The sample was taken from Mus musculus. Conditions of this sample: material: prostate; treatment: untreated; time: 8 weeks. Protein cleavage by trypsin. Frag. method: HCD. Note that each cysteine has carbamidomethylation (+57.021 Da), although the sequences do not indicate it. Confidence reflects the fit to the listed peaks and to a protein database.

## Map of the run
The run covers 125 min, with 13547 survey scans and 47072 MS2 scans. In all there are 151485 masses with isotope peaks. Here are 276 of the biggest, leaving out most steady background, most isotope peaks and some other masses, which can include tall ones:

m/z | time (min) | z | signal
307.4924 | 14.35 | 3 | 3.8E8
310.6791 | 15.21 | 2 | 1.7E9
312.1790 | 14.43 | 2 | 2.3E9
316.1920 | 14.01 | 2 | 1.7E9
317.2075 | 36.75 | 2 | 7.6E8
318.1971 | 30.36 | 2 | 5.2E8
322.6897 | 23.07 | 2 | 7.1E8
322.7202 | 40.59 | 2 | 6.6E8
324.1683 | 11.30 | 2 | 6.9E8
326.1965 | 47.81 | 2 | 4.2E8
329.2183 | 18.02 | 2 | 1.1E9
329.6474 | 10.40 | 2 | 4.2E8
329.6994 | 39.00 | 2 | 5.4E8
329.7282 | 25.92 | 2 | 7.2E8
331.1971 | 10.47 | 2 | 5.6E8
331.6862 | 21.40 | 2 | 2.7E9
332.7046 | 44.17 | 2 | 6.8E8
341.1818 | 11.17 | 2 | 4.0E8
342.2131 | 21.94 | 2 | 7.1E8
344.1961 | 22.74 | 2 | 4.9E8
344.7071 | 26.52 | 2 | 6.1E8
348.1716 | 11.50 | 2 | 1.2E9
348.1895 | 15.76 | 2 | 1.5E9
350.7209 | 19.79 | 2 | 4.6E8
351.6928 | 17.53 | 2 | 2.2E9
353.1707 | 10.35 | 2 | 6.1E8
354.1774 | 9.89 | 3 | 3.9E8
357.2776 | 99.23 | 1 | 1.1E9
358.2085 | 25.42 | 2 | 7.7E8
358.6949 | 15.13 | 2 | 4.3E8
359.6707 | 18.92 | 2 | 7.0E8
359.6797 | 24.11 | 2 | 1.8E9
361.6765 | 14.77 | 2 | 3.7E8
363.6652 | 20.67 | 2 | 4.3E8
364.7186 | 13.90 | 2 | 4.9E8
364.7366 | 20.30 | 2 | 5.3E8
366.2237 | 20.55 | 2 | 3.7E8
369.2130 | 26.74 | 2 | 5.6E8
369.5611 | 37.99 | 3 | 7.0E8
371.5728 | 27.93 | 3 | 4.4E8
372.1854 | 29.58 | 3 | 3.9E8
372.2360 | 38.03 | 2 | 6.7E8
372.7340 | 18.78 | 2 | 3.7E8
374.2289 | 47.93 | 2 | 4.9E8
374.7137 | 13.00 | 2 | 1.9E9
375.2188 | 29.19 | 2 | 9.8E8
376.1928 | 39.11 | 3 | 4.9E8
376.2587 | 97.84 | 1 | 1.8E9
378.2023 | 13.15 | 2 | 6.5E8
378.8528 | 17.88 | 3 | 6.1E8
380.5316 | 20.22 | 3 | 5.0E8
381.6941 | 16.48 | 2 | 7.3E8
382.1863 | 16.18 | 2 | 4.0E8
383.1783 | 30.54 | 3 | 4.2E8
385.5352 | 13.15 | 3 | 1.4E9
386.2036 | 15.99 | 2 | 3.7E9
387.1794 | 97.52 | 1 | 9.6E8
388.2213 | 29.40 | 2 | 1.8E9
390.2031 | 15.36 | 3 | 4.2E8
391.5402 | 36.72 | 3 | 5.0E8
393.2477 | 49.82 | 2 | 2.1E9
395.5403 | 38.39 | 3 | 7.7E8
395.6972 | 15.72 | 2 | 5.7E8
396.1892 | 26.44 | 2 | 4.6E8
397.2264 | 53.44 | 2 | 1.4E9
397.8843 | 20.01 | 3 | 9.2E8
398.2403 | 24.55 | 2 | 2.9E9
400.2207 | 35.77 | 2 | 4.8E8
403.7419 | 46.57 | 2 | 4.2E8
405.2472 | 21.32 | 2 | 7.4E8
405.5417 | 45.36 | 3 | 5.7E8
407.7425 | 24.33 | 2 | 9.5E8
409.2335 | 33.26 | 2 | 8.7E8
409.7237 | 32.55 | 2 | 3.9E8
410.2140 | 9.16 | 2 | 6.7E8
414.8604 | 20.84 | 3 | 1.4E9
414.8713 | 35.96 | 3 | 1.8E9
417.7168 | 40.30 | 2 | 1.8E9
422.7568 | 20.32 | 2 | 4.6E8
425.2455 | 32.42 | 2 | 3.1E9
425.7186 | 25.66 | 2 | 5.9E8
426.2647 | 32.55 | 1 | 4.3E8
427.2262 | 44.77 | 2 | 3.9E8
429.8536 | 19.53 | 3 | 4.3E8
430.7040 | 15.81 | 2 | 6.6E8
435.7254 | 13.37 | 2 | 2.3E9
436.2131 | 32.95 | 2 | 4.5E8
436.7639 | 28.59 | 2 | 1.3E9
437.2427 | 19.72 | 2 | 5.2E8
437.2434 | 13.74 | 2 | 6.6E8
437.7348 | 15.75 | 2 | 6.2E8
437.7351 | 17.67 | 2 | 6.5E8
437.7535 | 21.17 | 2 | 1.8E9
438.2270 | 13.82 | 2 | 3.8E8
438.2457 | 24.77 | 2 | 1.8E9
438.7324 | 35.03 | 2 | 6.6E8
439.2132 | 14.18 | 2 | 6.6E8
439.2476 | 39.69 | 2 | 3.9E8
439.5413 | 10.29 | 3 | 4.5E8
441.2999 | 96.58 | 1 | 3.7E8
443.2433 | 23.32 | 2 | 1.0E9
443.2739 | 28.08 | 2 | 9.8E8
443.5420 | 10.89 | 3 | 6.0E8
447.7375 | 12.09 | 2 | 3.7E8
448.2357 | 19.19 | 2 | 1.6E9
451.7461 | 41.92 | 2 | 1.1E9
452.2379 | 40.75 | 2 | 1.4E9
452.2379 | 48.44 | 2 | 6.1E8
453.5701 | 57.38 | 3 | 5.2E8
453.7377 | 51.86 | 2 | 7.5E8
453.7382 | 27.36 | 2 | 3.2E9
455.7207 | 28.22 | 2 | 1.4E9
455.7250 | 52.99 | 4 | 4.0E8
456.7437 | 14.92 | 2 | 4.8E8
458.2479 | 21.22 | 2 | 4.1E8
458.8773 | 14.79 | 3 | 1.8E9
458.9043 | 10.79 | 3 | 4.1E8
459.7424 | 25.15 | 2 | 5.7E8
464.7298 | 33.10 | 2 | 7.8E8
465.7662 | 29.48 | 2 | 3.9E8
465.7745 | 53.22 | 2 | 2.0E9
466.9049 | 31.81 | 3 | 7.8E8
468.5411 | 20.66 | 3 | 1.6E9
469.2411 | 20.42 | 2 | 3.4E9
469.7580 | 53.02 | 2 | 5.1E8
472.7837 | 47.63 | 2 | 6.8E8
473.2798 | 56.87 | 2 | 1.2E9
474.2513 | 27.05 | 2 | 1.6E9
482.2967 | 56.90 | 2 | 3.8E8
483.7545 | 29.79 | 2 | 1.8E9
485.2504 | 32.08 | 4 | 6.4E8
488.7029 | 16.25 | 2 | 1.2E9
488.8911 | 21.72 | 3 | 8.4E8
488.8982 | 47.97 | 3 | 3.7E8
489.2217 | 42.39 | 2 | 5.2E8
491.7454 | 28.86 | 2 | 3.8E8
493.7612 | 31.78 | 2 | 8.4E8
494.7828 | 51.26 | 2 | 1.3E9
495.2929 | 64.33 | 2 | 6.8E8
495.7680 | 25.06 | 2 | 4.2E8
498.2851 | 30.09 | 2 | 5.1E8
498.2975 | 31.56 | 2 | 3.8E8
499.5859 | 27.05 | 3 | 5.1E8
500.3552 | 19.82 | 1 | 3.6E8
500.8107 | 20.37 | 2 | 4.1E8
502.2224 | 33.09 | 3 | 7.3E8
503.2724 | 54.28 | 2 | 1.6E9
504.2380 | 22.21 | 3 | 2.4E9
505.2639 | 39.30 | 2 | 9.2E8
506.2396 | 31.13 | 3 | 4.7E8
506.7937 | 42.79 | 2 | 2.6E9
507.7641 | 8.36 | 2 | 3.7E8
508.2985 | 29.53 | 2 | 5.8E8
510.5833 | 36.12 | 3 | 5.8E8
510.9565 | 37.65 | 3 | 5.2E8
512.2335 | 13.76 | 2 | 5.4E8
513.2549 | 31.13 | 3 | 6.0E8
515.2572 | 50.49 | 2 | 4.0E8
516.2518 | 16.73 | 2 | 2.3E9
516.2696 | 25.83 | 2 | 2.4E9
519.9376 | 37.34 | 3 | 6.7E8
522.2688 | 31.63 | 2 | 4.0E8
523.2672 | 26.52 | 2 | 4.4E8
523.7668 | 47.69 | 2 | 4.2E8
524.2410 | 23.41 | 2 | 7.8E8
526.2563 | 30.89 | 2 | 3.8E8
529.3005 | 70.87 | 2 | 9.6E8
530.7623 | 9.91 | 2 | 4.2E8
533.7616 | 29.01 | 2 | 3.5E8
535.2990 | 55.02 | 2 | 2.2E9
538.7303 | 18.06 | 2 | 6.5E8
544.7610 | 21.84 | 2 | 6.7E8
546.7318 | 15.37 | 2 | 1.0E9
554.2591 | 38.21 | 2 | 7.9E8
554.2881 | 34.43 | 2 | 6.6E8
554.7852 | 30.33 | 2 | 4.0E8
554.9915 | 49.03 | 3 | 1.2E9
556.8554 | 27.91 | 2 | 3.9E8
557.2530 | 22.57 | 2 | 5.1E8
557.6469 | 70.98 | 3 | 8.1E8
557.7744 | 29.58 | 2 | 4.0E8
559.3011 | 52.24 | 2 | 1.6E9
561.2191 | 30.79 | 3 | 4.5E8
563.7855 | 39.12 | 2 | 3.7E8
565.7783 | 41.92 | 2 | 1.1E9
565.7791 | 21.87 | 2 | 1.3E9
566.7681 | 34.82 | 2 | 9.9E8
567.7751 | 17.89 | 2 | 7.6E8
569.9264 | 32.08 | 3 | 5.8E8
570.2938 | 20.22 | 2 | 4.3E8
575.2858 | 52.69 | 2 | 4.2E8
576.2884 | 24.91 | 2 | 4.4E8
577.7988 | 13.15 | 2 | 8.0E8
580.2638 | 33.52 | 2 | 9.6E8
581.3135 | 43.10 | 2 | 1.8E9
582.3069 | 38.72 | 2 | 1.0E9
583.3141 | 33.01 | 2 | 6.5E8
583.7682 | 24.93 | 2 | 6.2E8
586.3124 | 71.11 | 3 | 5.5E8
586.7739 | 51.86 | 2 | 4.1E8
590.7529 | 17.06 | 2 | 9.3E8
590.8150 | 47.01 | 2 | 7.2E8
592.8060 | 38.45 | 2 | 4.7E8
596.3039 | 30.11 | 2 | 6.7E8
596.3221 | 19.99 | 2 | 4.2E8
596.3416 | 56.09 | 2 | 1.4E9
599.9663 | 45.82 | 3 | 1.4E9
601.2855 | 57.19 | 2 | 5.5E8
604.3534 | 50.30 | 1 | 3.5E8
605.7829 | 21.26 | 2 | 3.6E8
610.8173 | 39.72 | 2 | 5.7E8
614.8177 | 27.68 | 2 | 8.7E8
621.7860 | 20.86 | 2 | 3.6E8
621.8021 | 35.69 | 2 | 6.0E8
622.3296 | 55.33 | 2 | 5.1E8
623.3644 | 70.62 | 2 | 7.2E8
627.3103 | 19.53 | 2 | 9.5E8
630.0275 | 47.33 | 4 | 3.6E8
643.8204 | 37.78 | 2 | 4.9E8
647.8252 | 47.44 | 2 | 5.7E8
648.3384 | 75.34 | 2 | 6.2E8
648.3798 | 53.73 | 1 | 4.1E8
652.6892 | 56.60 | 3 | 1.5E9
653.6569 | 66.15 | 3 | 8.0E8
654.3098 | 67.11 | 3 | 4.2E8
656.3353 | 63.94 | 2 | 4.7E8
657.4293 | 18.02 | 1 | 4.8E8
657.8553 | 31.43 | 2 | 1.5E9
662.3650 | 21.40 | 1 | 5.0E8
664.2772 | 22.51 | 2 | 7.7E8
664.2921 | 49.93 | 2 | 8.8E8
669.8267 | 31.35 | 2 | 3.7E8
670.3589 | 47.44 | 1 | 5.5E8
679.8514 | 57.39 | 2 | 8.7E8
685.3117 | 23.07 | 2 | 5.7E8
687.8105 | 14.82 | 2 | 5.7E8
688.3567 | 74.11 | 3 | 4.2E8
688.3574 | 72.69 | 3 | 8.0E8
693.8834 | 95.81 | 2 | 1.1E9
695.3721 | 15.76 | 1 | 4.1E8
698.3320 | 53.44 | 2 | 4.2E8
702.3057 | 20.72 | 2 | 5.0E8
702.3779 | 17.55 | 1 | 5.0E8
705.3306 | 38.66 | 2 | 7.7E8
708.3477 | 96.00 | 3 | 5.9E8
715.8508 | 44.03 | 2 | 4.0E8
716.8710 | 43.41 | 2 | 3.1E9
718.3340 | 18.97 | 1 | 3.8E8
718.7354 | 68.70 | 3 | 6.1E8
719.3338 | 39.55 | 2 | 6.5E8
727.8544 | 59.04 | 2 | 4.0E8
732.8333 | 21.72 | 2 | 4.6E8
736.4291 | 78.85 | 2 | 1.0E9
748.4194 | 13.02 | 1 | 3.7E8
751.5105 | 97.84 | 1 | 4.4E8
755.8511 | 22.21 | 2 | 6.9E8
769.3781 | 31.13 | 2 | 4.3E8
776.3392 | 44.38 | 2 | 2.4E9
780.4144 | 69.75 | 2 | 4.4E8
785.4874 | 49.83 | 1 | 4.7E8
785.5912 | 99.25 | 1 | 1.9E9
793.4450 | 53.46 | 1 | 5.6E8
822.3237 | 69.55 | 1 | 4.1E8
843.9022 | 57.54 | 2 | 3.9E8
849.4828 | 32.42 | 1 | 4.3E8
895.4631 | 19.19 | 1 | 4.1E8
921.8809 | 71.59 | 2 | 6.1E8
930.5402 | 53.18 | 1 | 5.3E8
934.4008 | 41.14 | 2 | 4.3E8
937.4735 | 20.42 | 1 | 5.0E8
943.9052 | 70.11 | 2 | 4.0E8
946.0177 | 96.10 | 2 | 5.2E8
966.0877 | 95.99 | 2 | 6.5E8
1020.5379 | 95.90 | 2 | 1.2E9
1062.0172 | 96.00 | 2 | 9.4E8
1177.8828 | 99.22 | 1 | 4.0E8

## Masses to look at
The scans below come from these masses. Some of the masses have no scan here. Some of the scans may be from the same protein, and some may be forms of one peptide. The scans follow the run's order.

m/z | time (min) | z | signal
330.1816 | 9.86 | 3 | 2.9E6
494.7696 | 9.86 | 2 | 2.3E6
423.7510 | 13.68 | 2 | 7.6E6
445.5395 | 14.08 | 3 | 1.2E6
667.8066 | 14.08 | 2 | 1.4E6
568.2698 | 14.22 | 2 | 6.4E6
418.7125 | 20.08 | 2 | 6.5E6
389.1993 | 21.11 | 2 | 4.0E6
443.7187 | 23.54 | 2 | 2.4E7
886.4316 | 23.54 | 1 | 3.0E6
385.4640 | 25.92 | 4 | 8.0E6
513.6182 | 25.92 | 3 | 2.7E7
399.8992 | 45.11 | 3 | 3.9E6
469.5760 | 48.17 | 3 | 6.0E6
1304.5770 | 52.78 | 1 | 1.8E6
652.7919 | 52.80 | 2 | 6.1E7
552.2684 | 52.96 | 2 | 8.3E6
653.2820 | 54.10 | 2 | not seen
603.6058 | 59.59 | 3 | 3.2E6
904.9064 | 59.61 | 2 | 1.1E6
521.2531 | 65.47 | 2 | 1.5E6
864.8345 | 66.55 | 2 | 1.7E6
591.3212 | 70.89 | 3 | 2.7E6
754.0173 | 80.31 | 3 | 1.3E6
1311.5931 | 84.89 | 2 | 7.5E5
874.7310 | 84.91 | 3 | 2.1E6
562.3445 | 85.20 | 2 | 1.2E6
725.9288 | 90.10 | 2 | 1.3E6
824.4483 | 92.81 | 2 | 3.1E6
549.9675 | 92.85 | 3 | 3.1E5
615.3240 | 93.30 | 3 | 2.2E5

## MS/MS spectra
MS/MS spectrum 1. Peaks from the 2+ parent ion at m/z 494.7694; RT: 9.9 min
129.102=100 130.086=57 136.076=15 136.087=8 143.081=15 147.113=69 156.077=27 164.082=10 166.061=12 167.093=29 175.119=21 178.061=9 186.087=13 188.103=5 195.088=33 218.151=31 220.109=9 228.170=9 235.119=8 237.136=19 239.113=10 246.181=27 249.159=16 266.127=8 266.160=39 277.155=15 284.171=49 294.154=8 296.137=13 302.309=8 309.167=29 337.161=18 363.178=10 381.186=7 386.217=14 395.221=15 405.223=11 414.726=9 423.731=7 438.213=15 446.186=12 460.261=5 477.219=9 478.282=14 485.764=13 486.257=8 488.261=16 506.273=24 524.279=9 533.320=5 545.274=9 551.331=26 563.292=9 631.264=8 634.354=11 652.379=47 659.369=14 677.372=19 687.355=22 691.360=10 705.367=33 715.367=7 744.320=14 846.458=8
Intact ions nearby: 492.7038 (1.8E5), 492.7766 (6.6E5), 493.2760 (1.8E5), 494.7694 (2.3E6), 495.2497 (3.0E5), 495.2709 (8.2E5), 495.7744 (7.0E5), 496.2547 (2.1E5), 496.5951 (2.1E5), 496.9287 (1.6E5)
Annotated peaks:
147.113 y1
284.171 y2
551.331 y5
652.379 y6
395.221 y7++
846.458 y8
423.731 y8++
143.081 b2
337.161 b4
438.213 b5
705.367 b8
129.102 y1-H2O
130.086 y1-NH3
266.160 y2-H2O
386.217 y7-H2O++
414.726 y8-H2O++
477.219 b6-H2O
239.113 b6-H2O++
687.355 b8-H2O
309.167 a4
677.372 a8
485.764 precursor-H2O++
486.257 precursor-NH3++
266.127 internal-AGH
296.137 internal-GHT
405.223 internal-GPLH
Candidates, best first:
1) AAGHTGPLHK	almost certain, 99%

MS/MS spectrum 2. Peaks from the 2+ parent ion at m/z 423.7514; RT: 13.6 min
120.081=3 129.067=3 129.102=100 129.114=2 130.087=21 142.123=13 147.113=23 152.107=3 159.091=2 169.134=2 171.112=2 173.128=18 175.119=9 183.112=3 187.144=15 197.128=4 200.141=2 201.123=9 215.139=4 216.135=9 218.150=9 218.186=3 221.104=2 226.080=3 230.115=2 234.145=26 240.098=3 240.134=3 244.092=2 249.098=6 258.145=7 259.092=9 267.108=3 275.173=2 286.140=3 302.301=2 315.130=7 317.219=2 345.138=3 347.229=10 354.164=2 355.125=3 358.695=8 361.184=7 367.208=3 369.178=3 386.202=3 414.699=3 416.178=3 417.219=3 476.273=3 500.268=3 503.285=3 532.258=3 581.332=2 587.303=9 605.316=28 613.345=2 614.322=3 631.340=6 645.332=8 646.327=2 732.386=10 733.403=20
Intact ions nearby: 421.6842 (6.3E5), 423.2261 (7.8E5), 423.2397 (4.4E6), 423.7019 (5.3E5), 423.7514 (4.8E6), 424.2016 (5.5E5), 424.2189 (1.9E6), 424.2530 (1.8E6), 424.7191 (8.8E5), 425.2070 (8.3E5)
Annotated peaks:
147.113 y1
234.145 y2
347.229 y3
476.273 y4
605.316 y5
733.403 y6
367.208 y6++
500.268 b4
613.345 b5
129.102 y1-H2O
130.087 y1-NH3
216.135 y2-H2O
587.303 y5-H2O
358.695 y6-NH3++
Candidates, best first:
1) LKEEISK	highly likely, 90%

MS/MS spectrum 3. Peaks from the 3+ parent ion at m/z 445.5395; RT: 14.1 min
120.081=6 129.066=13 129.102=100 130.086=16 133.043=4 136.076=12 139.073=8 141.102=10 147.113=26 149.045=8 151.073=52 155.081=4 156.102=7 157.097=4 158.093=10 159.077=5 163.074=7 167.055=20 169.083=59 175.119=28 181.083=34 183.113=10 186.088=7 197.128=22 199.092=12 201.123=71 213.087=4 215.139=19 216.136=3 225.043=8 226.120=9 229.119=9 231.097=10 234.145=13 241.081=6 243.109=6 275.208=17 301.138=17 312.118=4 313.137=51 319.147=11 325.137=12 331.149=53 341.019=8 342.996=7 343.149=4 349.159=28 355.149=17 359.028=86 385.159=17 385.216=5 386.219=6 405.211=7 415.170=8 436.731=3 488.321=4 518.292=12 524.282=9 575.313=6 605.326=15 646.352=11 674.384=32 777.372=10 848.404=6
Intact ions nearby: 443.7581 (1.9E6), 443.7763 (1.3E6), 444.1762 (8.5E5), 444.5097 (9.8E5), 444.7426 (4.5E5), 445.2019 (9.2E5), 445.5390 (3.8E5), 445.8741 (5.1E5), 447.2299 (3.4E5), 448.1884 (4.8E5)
Annotated peaks:
147.113 y1
275.208 y2
518.292 y5
605.326 y6
777.372 y8
848.404 y9
229.119 b2
129.102 y1-H2O
130.086 y1-NH3
201.123 a2
Candidates, best first:
1) DLEEAGDSGADKK	almost certain, 99%

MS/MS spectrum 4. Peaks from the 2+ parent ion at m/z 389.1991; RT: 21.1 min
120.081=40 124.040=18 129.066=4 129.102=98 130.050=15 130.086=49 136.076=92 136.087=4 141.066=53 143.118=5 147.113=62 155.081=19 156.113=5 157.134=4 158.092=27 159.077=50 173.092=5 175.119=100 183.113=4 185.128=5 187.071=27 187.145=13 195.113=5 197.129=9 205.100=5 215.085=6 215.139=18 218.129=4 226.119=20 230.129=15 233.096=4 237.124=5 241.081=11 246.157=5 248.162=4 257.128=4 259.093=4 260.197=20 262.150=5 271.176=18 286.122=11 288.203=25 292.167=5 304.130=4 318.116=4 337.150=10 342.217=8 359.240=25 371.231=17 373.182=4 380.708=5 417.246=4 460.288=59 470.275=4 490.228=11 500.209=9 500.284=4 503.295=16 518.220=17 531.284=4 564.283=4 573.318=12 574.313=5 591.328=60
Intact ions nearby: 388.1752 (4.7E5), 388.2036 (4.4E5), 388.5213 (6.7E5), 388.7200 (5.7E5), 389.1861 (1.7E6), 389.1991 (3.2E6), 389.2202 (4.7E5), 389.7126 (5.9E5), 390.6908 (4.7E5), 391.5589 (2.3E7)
Annotated peaks:
175.119 y1
288.203 y2
359.240 y3
460.288 y4
591.328 y5
187.071 b2
158.092 y1-NH3
271.176 y2-NH3
342.217 y3-NH3
573.318 y5-H2O
159.077 a2
286.122 internal-MTA-H2O
304.130 internal-MTA
Candidates, best first:
1) GEMTALR	almost certain, 99%

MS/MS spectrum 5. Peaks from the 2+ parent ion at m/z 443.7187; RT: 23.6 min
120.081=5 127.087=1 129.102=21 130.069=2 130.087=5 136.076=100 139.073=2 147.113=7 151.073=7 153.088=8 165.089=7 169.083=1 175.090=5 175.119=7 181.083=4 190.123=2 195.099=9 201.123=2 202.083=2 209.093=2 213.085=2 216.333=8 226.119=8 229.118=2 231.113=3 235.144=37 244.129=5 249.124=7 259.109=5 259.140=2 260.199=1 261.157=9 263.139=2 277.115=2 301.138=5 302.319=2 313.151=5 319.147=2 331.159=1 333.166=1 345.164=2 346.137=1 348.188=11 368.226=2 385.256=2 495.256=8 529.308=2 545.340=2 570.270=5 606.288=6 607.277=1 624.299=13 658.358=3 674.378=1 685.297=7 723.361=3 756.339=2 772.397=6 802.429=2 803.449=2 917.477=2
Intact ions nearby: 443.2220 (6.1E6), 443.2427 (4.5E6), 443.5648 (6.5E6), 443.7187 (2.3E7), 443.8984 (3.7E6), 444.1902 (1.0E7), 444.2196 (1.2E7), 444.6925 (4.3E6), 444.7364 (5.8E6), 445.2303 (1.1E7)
Annotated peaks:
147.113 y1
261.157 y2
348.188 y3
495.256 y4
624.299 y5
723.361 y6
263.139 b2
129.102 y1-H2O
130.087 y1-NH3
244.129 y2-NH3
331.159 y3-NH3
606.288 y5-H2O
607.277 y5-NH3
235.144 a2
201.123 internal-VE-CO
202.083 internal-SN
229.118 internal-VE
120.081 immonium F
136.076 immonium Y
Candidates, best first:
1) YVEFSNK	almost certain, 99%

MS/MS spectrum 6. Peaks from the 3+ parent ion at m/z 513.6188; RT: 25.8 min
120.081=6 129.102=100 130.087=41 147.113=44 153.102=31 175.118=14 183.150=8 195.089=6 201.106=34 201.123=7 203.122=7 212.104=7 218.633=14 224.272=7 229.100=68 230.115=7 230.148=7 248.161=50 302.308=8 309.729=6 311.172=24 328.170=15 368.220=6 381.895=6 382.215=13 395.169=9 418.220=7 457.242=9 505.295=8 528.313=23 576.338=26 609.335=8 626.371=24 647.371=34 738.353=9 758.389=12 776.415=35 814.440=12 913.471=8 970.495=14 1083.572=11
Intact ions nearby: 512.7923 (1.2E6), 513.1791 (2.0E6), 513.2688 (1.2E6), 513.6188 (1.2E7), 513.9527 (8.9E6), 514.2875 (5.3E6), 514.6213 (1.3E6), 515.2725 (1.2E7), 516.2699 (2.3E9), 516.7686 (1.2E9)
Annotated peaks:
147.113 y1
248.161 y2
505.295 y5
576.338 y6
647.371 y7
776.415 y8
913.471 y9
457.242 y9++
970.495 y10
1083.572 y11
626.371 b6
382.215 b7++
129.102 y1-H2O
130.087 y1-NH3
230.148 y2-H2O
609.335 b6-NH3
195.089 internal-GH
201.106 internal-PM-CO
201.123 internal-TV
212.104 internal-AGT-H2O
229.100 internal-PM
230.115 internal-AGT
328.170 internal-PMV
395.169 internal-GHEA
Candidates, best first:
1) KPMVLGHEAAGTVTK	almost certain, 99%

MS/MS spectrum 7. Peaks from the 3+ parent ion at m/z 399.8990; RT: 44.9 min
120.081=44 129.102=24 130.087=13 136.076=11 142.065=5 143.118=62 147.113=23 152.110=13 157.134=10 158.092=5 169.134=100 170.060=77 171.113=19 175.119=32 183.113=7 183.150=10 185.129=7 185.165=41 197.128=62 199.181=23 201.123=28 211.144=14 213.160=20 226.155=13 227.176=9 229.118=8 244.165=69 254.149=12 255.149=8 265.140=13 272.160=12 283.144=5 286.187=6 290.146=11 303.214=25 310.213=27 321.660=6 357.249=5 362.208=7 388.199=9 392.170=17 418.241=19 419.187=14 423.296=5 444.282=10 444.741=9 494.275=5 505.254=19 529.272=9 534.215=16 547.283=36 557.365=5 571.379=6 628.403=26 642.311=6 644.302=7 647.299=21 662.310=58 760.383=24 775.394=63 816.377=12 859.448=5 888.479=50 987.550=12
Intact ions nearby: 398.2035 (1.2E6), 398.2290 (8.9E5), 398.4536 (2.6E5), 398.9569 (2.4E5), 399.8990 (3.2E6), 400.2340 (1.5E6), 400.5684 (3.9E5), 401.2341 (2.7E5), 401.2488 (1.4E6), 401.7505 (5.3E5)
Annotated peaks:
147.113 y1
775.394 y6
388.199 y6++
987.550 y8
494.275 y8++
211.144 b2
423.296 b4
129.102 y1-H2O
130.087 y1-NH3
183.150 a2
120.081 immonium F
Candidates, best first:
1) LPIVACFHLK	about even, 45%
2) LPVIACFHLK	about even, 40%
The peaks leave doubt about the order of one residue pair.

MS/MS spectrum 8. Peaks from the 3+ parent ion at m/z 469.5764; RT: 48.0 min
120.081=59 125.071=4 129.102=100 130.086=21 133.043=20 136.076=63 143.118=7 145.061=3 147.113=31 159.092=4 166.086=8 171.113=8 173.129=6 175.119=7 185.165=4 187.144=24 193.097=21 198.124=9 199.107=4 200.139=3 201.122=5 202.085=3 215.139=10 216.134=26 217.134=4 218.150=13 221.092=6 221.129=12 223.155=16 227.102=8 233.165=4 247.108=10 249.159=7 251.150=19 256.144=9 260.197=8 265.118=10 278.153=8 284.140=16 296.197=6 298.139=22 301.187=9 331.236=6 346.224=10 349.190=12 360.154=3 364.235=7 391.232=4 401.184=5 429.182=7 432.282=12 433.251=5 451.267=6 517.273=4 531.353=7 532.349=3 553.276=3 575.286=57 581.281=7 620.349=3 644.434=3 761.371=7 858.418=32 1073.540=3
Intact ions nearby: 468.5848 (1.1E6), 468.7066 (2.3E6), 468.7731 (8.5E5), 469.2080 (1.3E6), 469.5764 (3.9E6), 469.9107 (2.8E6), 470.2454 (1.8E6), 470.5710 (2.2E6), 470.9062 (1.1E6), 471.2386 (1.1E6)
Annotated peaks:
147.113 y1
278.153 y2
349.190 y3
575.286 y5
761.371 y6
858.418 y7
1073.540 y9
171.113 b2
129.102 y1-H2O
130.086 y1-NH3
143.118 a2
298.139 internal-PEA
429.182 internal-PEAM
136.076 immonium Y
159.092 immonium W
Candidates, best first:
1) LGYSKPWPEAMK	almost certain, 99%

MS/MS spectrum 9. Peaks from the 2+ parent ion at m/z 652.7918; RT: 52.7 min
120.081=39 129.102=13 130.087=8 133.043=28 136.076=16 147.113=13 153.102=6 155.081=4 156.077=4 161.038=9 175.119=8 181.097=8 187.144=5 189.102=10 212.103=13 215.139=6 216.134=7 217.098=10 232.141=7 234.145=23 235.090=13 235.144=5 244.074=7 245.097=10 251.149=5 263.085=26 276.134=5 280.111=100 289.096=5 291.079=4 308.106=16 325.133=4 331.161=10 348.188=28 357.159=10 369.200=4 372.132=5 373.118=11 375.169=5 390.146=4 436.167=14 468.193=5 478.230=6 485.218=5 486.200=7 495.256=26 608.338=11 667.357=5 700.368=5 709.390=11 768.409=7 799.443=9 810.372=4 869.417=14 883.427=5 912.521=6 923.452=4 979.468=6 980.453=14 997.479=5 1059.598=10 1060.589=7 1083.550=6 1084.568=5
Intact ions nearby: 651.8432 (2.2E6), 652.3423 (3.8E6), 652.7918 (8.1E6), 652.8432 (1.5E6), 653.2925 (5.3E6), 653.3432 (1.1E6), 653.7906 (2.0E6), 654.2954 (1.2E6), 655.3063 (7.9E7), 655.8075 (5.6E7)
Annotated peaks:
147.113 y1
234.145 y2
348.188 y3
495.256 y4
608.338 y5
709.390 y6
869.417 y7
997.479 y8
308.106 b2
436.167 b3
129.102 y1-H2O
130.087 y1-NH3
216.134 y2-H2O
331.161 y3-NH3
478.230 y4-NH3
979.468 y8-H2O
980.453 y8-NH3
133.043 a1
280.111 a2
187.144 internal-TL-CO
215.139 internal-TL
276.134 internal-FQ
289.096 internal-QC
357.159 internal-CTL-H2O
372.132 internal-QCT-H2O
375.169 internal-CTL
390.146 internal-QCT
120.081 immonium F
Candidates, best first:
1) CFQCTLFNSK	almost certain, 99%

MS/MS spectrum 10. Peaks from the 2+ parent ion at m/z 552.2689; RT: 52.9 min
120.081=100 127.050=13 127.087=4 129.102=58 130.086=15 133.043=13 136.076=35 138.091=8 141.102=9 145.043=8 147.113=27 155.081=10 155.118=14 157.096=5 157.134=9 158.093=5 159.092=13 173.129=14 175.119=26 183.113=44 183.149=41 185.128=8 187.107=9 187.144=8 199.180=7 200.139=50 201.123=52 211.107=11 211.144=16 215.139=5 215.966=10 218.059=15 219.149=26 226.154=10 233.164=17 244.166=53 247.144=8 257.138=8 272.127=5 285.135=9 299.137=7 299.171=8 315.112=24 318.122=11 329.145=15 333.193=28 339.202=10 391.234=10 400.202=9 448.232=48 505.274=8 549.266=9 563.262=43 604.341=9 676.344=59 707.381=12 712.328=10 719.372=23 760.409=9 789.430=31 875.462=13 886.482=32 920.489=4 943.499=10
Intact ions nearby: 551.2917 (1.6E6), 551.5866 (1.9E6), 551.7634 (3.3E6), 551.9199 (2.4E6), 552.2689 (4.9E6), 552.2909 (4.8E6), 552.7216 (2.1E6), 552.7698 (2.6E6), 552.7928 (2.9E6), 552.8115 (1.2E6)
Annotated peaks:
175.119 y1
448.232 y3
563.262 y4
676.344 y5
789.430 y6
886.482 y7
943.499 y8
218.059 b2
315.112 b3
158.093 y1-NH3
318.122 y2-NH3
133.043 a1
Candidates, best first:
1) CGPLIDLCR	almost certain, 99%

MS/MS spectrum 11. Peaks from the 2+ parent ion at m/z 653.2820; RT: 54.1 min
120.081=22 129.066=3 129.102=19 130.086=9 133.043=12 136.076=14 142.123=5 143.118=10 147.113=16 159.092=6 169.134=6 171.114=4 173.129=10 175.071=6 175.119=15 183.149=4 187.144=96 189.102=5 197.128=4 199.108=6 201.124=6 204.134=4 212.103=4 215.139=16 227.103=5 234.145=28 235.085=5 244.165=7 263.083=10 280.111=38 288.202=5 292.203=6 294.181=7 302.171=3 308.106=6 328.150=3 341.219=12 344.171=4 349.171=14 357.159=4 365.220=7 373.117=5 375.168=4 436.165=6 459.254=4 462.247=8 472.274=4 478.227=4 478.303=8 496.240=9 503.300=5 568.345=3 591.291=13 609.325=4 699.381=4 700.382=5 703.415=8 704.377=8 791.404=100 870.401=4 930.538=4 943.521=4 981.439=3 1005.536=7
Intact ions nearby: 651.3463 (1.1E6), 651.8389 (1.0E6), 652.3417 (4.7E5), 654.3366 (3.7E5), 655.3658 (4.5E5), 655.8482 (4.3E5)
Relative to scan 9, this peptide measures about 0.98 Da heavier. Recurring here: scan 9's b2, b3, y1 and y2. Shifted by that mass: that scan's y3 to 349.171, y4 to 496.240, y5 to 609.325, y7 to 870.401.
Annotated peaks:
147.113 y1
234.145 y2
349.171 y3
496.240 y4
609.325 y5
870.401 y7
308.106 b2
436.165 b3
129.102 y1-H2O
130.086 y1-NH3
478.227 y4-H2O
981.439 y8-NH3
133.043 a1
280.111 a2
357.159 internal-CTL-H2O
375.168 internal-CTL
120.081 immonium F
Candidates, best first:
1) CFQCTLFN(deam)SK	almost certain, 99%

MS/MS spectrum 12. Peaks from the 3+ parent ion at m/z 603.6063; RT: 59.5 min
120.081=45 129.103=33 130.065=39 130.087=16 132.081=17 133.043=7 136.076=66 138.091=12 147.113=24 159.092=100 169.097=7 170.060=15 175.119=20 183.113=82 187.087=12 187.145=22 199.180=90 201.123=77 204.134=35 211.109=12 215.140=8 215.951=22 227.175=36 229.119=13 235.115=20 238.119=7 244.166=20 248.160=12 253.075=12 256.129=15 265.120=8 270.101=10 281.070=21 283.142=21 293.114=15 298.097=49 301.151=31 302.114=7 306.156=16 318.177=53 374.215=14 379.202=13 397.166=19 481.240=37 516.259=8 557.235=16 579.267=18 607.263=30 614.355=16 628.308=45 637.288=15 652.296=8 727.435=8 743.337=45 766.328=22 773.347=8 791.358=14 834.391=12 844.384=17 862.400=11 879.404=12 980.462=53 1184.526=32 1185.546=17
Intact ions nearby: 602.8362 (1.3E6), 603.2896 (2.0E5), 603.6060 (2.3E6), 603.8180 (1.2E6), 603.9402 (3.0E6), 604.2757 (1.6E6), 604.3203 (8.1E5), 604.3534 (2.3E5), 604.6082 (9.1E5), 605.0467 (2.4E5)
Annotated peaks:
147.113 y1
204.134 y2
318.177 y3
481.240 y4
628.308 y5
743.337 y6
1184.526 y10
229.119 b2
129.103 y1-H2O
130.087 y1-NH3
301.151 y3-NH3
652.296 y11-H2O++
211.109 b2-H2O
607.263 b5-H2O
791.358 b7-H2O
201.123 a2
238.119 internal-PSA-H2O
256.129 internal-PSA
270.101 internal-CH-CO
298.097 internal-CH
302.114 internal-WD
397.166 internal-VCH
557.235 internal-PSAWD
120.081 immonium F
133.043 immonium C(cam)
136.076 immonium Y
159.092 immonium W
Candidates, best first:
1) EVVCHPSAWDFYNGK	almost certain, 99%
Probable second peptide in the scan: LITLEEEMTK, 2+, precursor 603.82. Ions: b2 227.175, y2 248.160, y3 379.202, y5 637.288, y6 766.328, y8 980.462

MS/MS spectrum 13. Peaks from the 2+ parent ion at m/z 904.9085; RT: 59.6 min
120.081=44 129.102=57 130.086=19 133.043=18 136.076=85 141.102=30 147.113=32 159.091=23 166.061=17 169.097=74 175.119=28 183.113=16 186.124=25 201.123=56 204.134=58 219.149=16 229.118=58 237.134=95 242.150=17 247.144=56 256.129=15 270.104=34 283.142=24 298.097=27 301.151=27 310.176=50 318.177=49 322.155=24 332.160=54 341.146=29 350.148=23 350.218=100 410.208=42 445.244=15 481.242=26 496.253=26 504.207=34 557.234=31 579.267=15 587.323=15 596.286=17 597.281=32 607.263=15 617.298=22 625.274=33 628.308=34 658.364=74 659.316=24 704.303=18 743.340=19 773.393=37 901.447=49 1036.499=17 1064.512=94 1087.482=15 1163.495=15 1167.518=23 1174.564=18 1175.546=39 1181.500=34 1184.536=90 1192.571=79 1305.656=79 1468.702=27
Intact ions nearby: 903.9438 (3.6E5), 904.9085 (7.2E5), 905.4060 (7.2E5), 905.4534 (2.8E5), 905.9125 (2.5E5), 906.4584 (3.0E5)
Same neutral mass as scan 12, at another charge and at about the same time. Shared peaks include that scan's b2, y1, y2, y3, y4, y5, y6 and y10.
Annotated peaks:
147.113 y1
204.134 y2
318.177 y3
481.242 y4
628.308 y5
743.340 y6
1087.482 y9
1184.536 y10
229.118 b2
625.274 b5
1181.500 b10
129.102 y1-H2O
130.086 y1-NH3
186.124 y2-H2O
301.151 y3-NH3
1167.518 y10-NH3
310.176 b3-H2O
607.263 b5-H2O
1163.495 b10-H2O
201.123 a2
597.281 a5
256.129 internal-PSA
557.234 internal-PSAWD
704.303 internal-PSAWDF
120.081 immonium F
133.043 immonium C(cam)
136.076 immonium Y
159.091 immonium W
Candidates, best first:
1) EVVCHPSAWDFYNGK	almost certain, 99%

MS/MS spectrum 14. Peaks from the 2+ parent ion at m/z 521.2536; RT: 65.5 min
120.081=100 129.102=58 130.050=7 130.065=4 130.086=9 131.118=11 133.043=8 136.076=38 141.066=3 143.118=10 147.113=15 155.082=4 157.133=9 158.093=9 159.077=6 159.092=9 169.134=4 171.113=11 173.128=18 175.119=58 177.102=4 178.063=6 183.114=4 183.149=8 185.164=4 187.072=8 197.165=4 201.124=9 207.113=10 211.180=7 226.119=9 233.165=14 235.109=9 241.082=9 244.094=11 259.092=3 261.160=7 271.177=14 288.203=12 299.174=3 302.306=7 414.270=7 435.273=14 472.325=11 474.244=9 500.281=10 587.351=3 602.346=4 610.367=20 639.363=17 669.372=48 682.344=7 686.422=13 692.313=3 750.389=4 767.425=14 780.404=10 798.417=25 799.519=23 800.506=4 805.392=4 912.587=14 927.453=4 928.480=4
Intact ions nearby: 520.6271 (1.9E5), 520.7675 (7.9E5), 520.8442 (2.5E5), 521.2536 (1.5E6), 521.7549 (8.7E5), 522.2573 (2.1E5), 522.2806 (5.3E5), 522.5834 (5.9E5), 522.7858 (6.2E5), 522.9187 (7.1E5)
Annotated peaks:
175.119 y1
288.203 y2
435.273 y3
669.372 y5
798.417 y6
927.453 y7
244.094 b3
158.093 y1-NH3
271.177 y2-NH3
780.404 y6-H2O
120.081 immonium F
Candidates, best first:
1) GGEEFSFLR	almost certain, 99%

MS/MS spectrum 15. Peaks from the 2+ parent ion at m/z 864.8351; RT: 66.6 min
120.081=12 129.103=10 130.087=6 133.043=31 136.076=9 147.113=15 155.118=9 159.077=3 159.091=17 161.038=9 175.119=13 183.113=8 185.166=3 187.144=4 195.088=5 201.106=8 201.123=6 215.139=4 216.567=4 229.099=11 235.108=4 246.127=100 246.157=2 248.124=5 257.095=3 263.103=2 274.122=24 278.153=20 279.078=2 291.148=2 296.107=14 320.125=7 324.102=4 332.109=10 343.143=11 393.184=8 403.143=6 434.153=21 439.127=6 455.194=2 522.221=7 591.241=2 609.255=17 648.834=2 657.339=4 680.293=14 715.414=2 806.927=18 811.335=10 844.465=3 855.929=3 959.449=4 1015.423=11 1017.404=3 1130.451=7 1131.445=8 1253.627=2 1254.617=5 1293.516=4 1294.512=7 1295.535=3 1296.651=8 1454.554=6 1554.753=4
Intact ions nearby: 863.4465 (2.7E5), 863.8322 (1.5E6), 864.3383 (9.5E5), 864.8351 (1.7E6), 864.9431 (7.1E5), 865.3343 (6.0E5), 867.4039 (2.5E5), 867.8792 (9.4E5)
Annotated peaks:
147.113 y1
278.153 y2
393.184 y3
274.122 b2
434.153 b3
129.103 y1-H2O
130.087 y1-NH3
133.043 a1
246.127 a2
159.077 internal-AS
296.107 internal-CY-CO
320.125 internal-DGF
324.102 internal-CY
439.127 internal-CYD
120.081 immonium F
136.076 immonium Y
Candidates, best first:
1) CLCYDGFMASMDMK	more likely than not, 70%

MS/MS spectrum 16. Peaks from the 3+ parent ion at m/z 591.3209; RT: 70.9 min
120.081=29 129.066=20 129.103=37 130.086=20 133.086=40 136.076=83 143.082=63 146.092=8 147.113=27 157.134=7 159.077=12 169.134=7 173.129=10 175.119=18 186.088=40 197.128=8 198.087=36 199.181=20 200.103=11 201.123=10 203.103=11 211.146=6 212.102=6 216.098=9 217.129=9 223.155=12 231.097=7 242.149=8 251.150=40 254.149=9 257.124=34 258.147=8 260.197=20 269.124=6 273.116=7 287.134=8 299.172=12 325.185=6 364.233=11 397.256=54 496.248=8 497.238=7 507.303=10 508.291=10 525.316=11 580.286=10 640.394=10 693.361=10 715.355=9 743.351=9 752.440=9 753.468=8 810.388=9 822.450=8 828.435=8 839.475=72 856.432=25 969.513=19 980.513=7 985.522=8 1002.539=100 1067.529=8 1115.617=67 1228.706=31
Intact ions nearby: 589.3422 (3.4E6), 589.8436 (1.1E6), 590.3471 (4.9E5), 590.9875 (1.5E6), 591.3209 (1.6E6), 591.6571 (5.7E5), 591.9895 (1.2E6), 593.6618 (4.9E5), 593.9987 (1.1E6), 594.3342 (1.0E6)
Annotated peaks:
147.113 y1
260.197 y2
397.256 y3
525.316 y4
752.440 y6
839.475 y7
1002.539 y8
1115.617 y9
1228.706 y10
143.082 b2
200.103 b3
287.134 b4
129.103 y1-H2O
130.086 y1-NH3
507.303 y4-H2O
508.291 y4-NH3
822.450 y7-NH3
269.124 b4-H2O
129.066 internal-AG
159.077 internal-SA
186.088 internal-GQ
198.087 internal-AGS-H2O
216.098 internal-AGS
223.155 internal-HL-CO
242.149 internal-QL
251.150 internal-HL
257.124 internal-AGQ
299.172 internal-GQL
136.076 immonium Y
Candidates, best first:
1) AAGSAGQLLYSNLQHLK picked at isotope +1	almost certain, 99%

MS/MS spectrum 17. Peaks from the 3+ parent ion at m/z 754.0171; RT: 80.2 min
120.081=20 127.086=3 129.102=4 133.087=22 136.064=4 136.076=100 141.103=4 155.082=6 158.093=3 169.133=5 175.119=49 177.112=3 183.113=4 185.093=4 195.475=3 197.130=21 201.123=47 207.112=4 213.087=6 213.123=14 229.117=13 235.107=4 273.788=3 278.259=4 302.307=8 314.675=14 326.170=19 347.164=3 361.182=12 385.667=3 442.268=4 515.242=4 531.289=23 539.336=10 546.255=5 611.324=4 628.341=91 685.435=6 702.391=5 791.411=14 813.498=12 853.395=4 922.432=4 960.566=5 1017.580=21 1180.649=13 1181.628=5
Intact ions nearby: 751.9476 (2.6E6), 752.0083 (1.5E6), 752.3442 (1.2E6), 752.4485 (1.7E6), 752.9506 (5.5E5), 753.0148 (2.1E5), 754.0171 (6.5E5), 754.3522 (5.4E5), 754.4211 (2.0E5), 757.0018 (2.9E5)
Annotated peaks: -
Candidates, best first: no confident match

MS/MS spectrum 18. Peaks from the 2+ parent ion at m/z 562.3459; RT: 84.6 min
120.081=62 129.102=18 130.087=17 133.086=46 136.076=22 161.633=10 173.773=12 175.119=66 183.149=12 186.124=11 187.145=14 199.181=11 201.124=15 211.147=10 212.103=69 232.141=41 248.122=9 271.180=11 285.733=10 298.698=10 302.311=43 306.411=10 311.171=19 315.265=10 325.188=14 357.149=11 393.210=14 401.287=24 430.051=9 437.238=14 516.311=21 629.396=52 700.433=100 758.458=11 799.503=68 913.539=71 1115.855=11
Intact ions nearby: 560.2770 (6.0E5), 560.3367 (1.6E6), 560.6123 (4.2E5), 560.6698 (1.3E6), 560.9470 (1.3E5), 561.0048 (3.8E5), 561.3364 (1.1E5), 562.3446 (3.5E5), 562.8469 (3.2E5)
Annotated peaks:
175.119 y1
401.287 y3
516.311 y4
629.396 y5
700.433 y6
799.503 y7
913.539 y8
211.147 b2
325.188 b3
271.180 y2-NH3
183.149 a2
212.103 internal-PN
311.171 internal-PNV
Candidates, best first:
1) LPNVALDLLR	almost certain, 99%

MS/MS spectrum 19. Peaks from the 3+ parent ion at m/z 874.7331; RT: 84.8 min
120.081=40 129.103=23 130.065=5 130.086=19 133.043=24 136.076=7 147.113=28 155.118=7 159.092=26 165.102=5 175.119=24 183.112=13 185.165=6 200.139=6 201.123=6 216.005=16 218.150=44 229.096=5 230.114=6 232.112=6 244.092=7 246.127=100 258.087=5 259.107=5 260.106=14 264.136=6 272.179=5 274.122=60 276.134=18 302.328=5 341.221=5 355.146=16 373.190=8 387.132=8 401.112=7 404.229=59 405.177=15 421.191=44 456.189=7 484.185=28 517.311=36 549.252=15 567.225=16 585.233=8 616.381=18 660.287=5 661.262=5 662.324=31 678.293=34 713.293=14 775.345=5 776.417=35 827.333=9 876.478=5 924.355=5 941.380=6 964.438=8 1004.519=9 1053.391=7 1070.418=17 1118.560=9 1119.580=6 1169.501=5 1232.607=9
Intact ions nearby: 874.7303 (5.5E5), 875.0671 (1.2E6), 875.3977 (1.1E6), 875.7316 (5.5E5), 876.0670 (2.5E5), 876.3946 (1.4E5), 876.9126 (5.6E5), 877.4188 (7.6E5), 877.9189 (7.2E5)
Annotated peaks:
147.113 y1
218.150 y2
404.229 y3
517.311 y4
616.381 y5
776.417 y6
1004.519 y8
1118.560 y9
1232.607 y10
274.122 b2
421.191 b3
549.252 b4
678.293 b5
775.345 b6
129.103 y1-H2O
130.086 y1-NH3
200.139 y2-H2O
201.123 y2-NH3
964.438 y16-NH3++
660.287 b5-H2O
661.262 b5-NH3
133.043 a1
246.127 a2
230.114 internal-TQ
232.112 internal-VC-CO
244.092 internal-NE
260.106 internal-VC
276.134 internal-FQ
355.146 internal-PPC
373.190 internal-CVL
387.132 internal-PCE
405.177 internal-FQE
484.185 internal-EPPC
585.233 internal-PPCET
713.293 internal-PPCETQ
120.081 immonium F
159.092 immonium W
Candidates, best first:
1) CLFQEPPCETQNNEVCVLWAK	almost certain, 99%

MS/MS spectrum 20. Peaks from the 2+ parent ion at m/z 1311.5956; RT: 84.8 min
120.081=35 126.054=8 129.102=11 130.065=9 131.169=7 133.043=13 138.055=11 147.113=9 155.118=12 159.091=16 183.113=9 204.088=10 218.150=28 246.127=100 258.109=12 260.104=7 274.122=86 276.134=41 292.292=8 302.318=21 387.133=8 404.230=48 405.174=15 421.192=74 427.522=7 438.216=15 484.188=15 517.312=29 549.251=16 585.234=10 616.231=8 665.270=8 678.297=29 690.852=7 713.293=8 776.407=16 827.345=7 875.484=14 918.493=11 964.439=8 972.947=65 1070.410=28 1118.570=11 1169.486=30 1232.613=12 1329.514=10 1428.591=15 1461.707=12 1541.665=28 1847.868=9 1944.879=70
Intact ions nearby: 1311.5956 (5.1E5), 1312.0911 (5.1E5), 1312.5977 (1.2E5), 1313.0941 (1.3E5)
The same neutral mass as scan 19, at another charge and at about the same time. Shared peaks include that scan's b5, y1, y2, y3, y4, y6, y9 and y10.
Annotated peaks:
147.113 y1
218.150 y2
404.230 y3
517.312 y4
776.407 y6
875.484 y7
1118.570 y9
1232.613 y10
1461.707 y12
1847.868 y15
1944.879 y16
972.947 y16++
274.122 b2
421.192 b3
549.251 b4
678.297 b5
129.102 y1-H2O
964.439 y16-NH3++
133.043 a1
246.127 a2
258.109 internal-QE
260.104 internal-VC
276.134 internal-FQ
387.133 internal-PCE
405.174 internal-FQE
484.188 internal-EPPC
585.234 internal-PPCET
713.293 internal-PPCETQ
120.081 immonium F
159.091 immonium W
Candidates, best first:
1) CLFQEPPCETQNNEVCVLWAK	almost certain, 99%

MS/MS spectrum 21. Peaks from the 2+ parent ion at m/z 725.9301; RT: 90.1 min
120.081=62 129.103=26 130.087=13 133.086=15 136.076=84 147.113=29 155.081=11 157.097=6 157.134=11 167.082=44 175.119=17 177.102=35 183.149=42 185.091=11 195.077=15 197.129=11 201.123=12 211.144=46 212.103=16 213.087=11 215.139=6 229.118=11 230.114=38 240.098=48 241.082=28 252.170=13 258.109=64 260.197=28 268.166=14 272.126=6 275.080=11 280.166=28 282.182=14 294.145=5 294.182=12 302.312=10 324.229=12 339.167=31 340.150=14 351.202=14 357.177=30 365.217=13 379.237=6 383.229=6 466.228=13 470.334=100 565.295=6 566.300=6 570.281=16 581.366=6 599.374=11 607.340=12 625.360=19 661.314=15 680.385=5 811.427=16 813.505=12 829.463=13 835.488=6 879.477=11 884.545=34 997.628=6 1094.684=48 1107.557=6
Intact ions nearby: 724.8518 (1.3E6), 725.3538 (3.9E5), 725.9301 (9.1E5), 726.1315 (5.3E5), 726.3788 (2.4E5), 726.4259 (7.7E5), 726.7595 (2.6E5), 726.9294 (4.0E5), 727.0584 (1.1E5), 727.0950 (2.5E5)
Annotated peaks:
147.113 y1
260.197 y2
470.334 y4
599.374 y5
813.505 y7
884.545 y8
997.628 y9
1094.684 y10
258.109 b2
357.177 b3
129.103 y1-H2O
130.087 y1-NH3
581.366 y5-H2O
240.098 b2-H2O
241.082 b2-NH3
339.167 b3-H2O
340.150 b3-NH3
230.114 a2
183.149 internal-PL-CO
197.129 internal-VP
201.123 internal-EV-CO
211.144 internal-PL
215.139 internal-TL
229.118 internal-EV
282.182 internal-PLA
324.229 internal-PLL
383.229 internal-PLAT
625.360 internal-PLATLE
Candidates, best first:
1) QEVPLATLEPLLK	almost certain, 99%

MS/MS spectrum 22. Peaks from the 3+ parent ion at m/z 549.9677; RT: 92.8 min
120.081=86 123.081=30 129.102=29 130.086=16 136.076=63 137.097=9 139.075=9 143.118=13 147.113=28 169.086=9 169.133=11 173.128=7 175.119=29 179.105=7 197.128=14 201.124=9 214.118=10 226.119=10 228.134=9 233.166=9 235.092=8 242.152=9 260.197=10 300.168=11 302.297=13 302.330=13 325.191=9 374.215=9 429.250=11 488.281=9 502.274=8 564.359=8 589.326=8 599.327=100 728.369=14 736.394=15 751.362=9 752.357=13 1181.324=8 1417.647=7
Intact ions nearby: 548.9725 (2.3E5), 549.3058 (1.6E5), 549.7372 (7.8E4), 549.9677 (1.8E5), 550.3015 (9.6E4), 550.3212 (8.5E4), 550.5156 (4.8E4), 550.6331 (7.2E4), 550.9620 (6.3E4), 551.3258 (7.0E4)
Annotated peaks:
175.119 y1
374.215 y3
502.274 y4
599.327 y5
300.168 y5++
728.369 y6
214.118 b2
226.119 internal-PQ
120.081 immonium F
136.076 immonium Y
Candidates, best first:
1) VNFLGLYLEPQQAR	highly likely, 90%

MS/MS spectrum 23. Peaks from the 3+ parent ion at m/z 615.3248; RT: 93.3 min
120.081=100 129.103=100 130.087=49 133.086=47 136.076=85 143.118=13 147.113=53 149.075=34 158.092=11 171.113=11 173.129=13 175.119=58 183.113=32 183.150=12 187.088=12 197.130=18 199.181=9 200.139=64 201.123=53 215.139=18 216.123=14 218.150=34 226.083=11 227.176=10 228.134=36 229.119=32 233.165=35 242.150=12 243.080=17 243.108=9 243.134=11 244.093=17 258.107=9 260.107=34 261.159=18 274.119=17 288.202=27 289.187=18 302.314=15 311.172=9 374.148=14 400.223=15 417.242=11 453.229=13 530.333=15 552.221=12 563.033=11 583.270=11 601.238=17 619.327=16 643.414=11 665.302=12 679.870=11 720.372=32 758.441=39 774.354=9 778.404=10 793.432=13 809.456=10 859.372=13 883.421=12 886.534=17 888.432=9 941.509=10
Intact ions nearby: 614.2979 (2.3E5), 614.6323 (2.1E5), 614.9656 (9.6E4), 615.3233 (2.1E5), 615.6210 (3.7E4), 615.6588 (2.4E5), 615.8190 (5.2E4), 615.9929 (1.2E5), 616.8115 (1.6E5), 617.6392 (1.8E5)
Annotated peaks:
147.113 y1
218.150 y2
289.187 y3
417.242 y4
530.333 y5
643.414 y6
758.441 y7
886.534 y8
260.107 b2
374.148 b3
129.103 y1-H2O
130.087 y1-NH3
200.139 y2-H2O
201.123 y2-NH3
400.223 y4-NH3
243.080 b2-NH3
583.270 b5-H2O
Candidates, best first:
1) MQNINEDLKDILQAAK	almost certain, 99%

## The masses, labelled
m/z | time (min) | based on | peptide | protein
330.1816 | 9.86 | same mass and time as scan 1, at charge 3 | AAGHTGPLHK | Ace
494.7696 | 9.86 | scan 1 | AAGHTGPLHK | Ace
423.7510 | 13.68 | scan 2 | LKEEISK | -
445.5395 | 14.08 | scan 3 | DLEEAGDSGADKK | Gbf1
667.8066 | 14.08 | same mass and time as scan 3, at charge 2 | DLEEAGDSGADKK | Gbf1
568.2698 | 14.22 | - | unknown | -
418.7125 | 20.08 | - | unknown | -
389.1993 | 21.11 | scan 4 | GEMTALR | Dync1h1
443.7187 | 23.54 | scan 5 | YVEFSNK | Ace
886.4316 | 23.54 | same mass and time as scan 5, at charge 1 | YVEFSNK | Ace
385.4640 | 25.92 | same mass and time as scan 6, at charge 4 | KPMVLGHEAAGTVTK | Sord
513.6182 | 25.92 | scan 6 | KPMVLGHEAAGTVTK | Sord
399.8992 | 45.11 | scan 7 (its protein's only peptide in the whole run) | LPIVACFHLK (only a guess) | Usp51 (or a close relative), if the peptide is right (rests on one peptide)
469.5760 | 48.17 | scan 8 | LGYSKPWPEAMK | Ace
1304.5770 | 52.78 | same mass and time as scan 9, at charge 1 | CFQCTLFNSK | Pate9
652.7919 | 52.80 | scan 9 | CFQCTLFNSK | Pate9
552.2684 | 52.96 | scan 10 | CGPLIDLCR | Tars1
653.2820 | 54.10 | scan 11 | CFQCTLFN(deam)SK | Pate9
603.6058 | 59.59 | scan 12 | EVVCHPSAWDFYNGK | Ace
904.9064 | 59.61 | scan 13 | EVVCHPSAWDFYNGK | Ace
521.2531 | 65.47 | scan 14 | GGEEFSFLR | Serpini1
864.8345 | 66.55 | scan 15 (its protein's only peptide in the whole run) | CLCYDGFMASMDMK (uncertain) | Fbn2, if the peptide is right (rests on one peptide)
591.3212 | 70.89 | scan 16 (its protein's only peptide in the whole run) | AAGSAGQLLYSNLQHLK picked at isotope +1 | Ehf (rests on one peptide)
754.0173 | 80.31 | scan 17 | unknown | -
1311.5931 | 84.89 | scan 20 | CLFQEPPCETQNNEVCVLWAK | Pate9
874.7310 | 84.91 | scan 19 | CLFQEPPCETQNNEVCVLWAK | Pate9
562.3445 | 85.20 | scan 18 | LPNVALDLLR | Mybbp1a
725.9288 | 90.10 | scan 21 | QEVPLATLEPLLK | Serpini1
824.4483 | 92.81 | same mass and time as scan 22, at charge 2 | VNFLGLYLEPQQAR | Ace
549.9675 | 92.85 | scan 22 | VNFLGLYLEPQQAR | Ace
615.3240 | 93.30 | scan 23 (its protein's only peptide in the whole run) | MQNINEDLKDILQAAK | Ascc3 (rests on one peptide)

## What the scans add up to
- Scans 1, 5, 8, 12, 13 and 22: 5 peptides of Angiotensin-converting enzyme (Ace, P09470). These scans cover residues 810-816, 959-973, 1150-1159, 1178-1189 and 1248-1261 of its 1312 residues.
- Scans 9, 11, 19 and 20: 2 peptides of Prostate and testis expressed 9 (Pate9, Q3UW02). These scans cover residues 26-35 and 38-58 of its 101 residues.
- Scans 14 and 21: 2 peptides of Neuroserpin (Serpini1, O35684). These scans cover residues 83-91 and 260-272 of its 410 residues.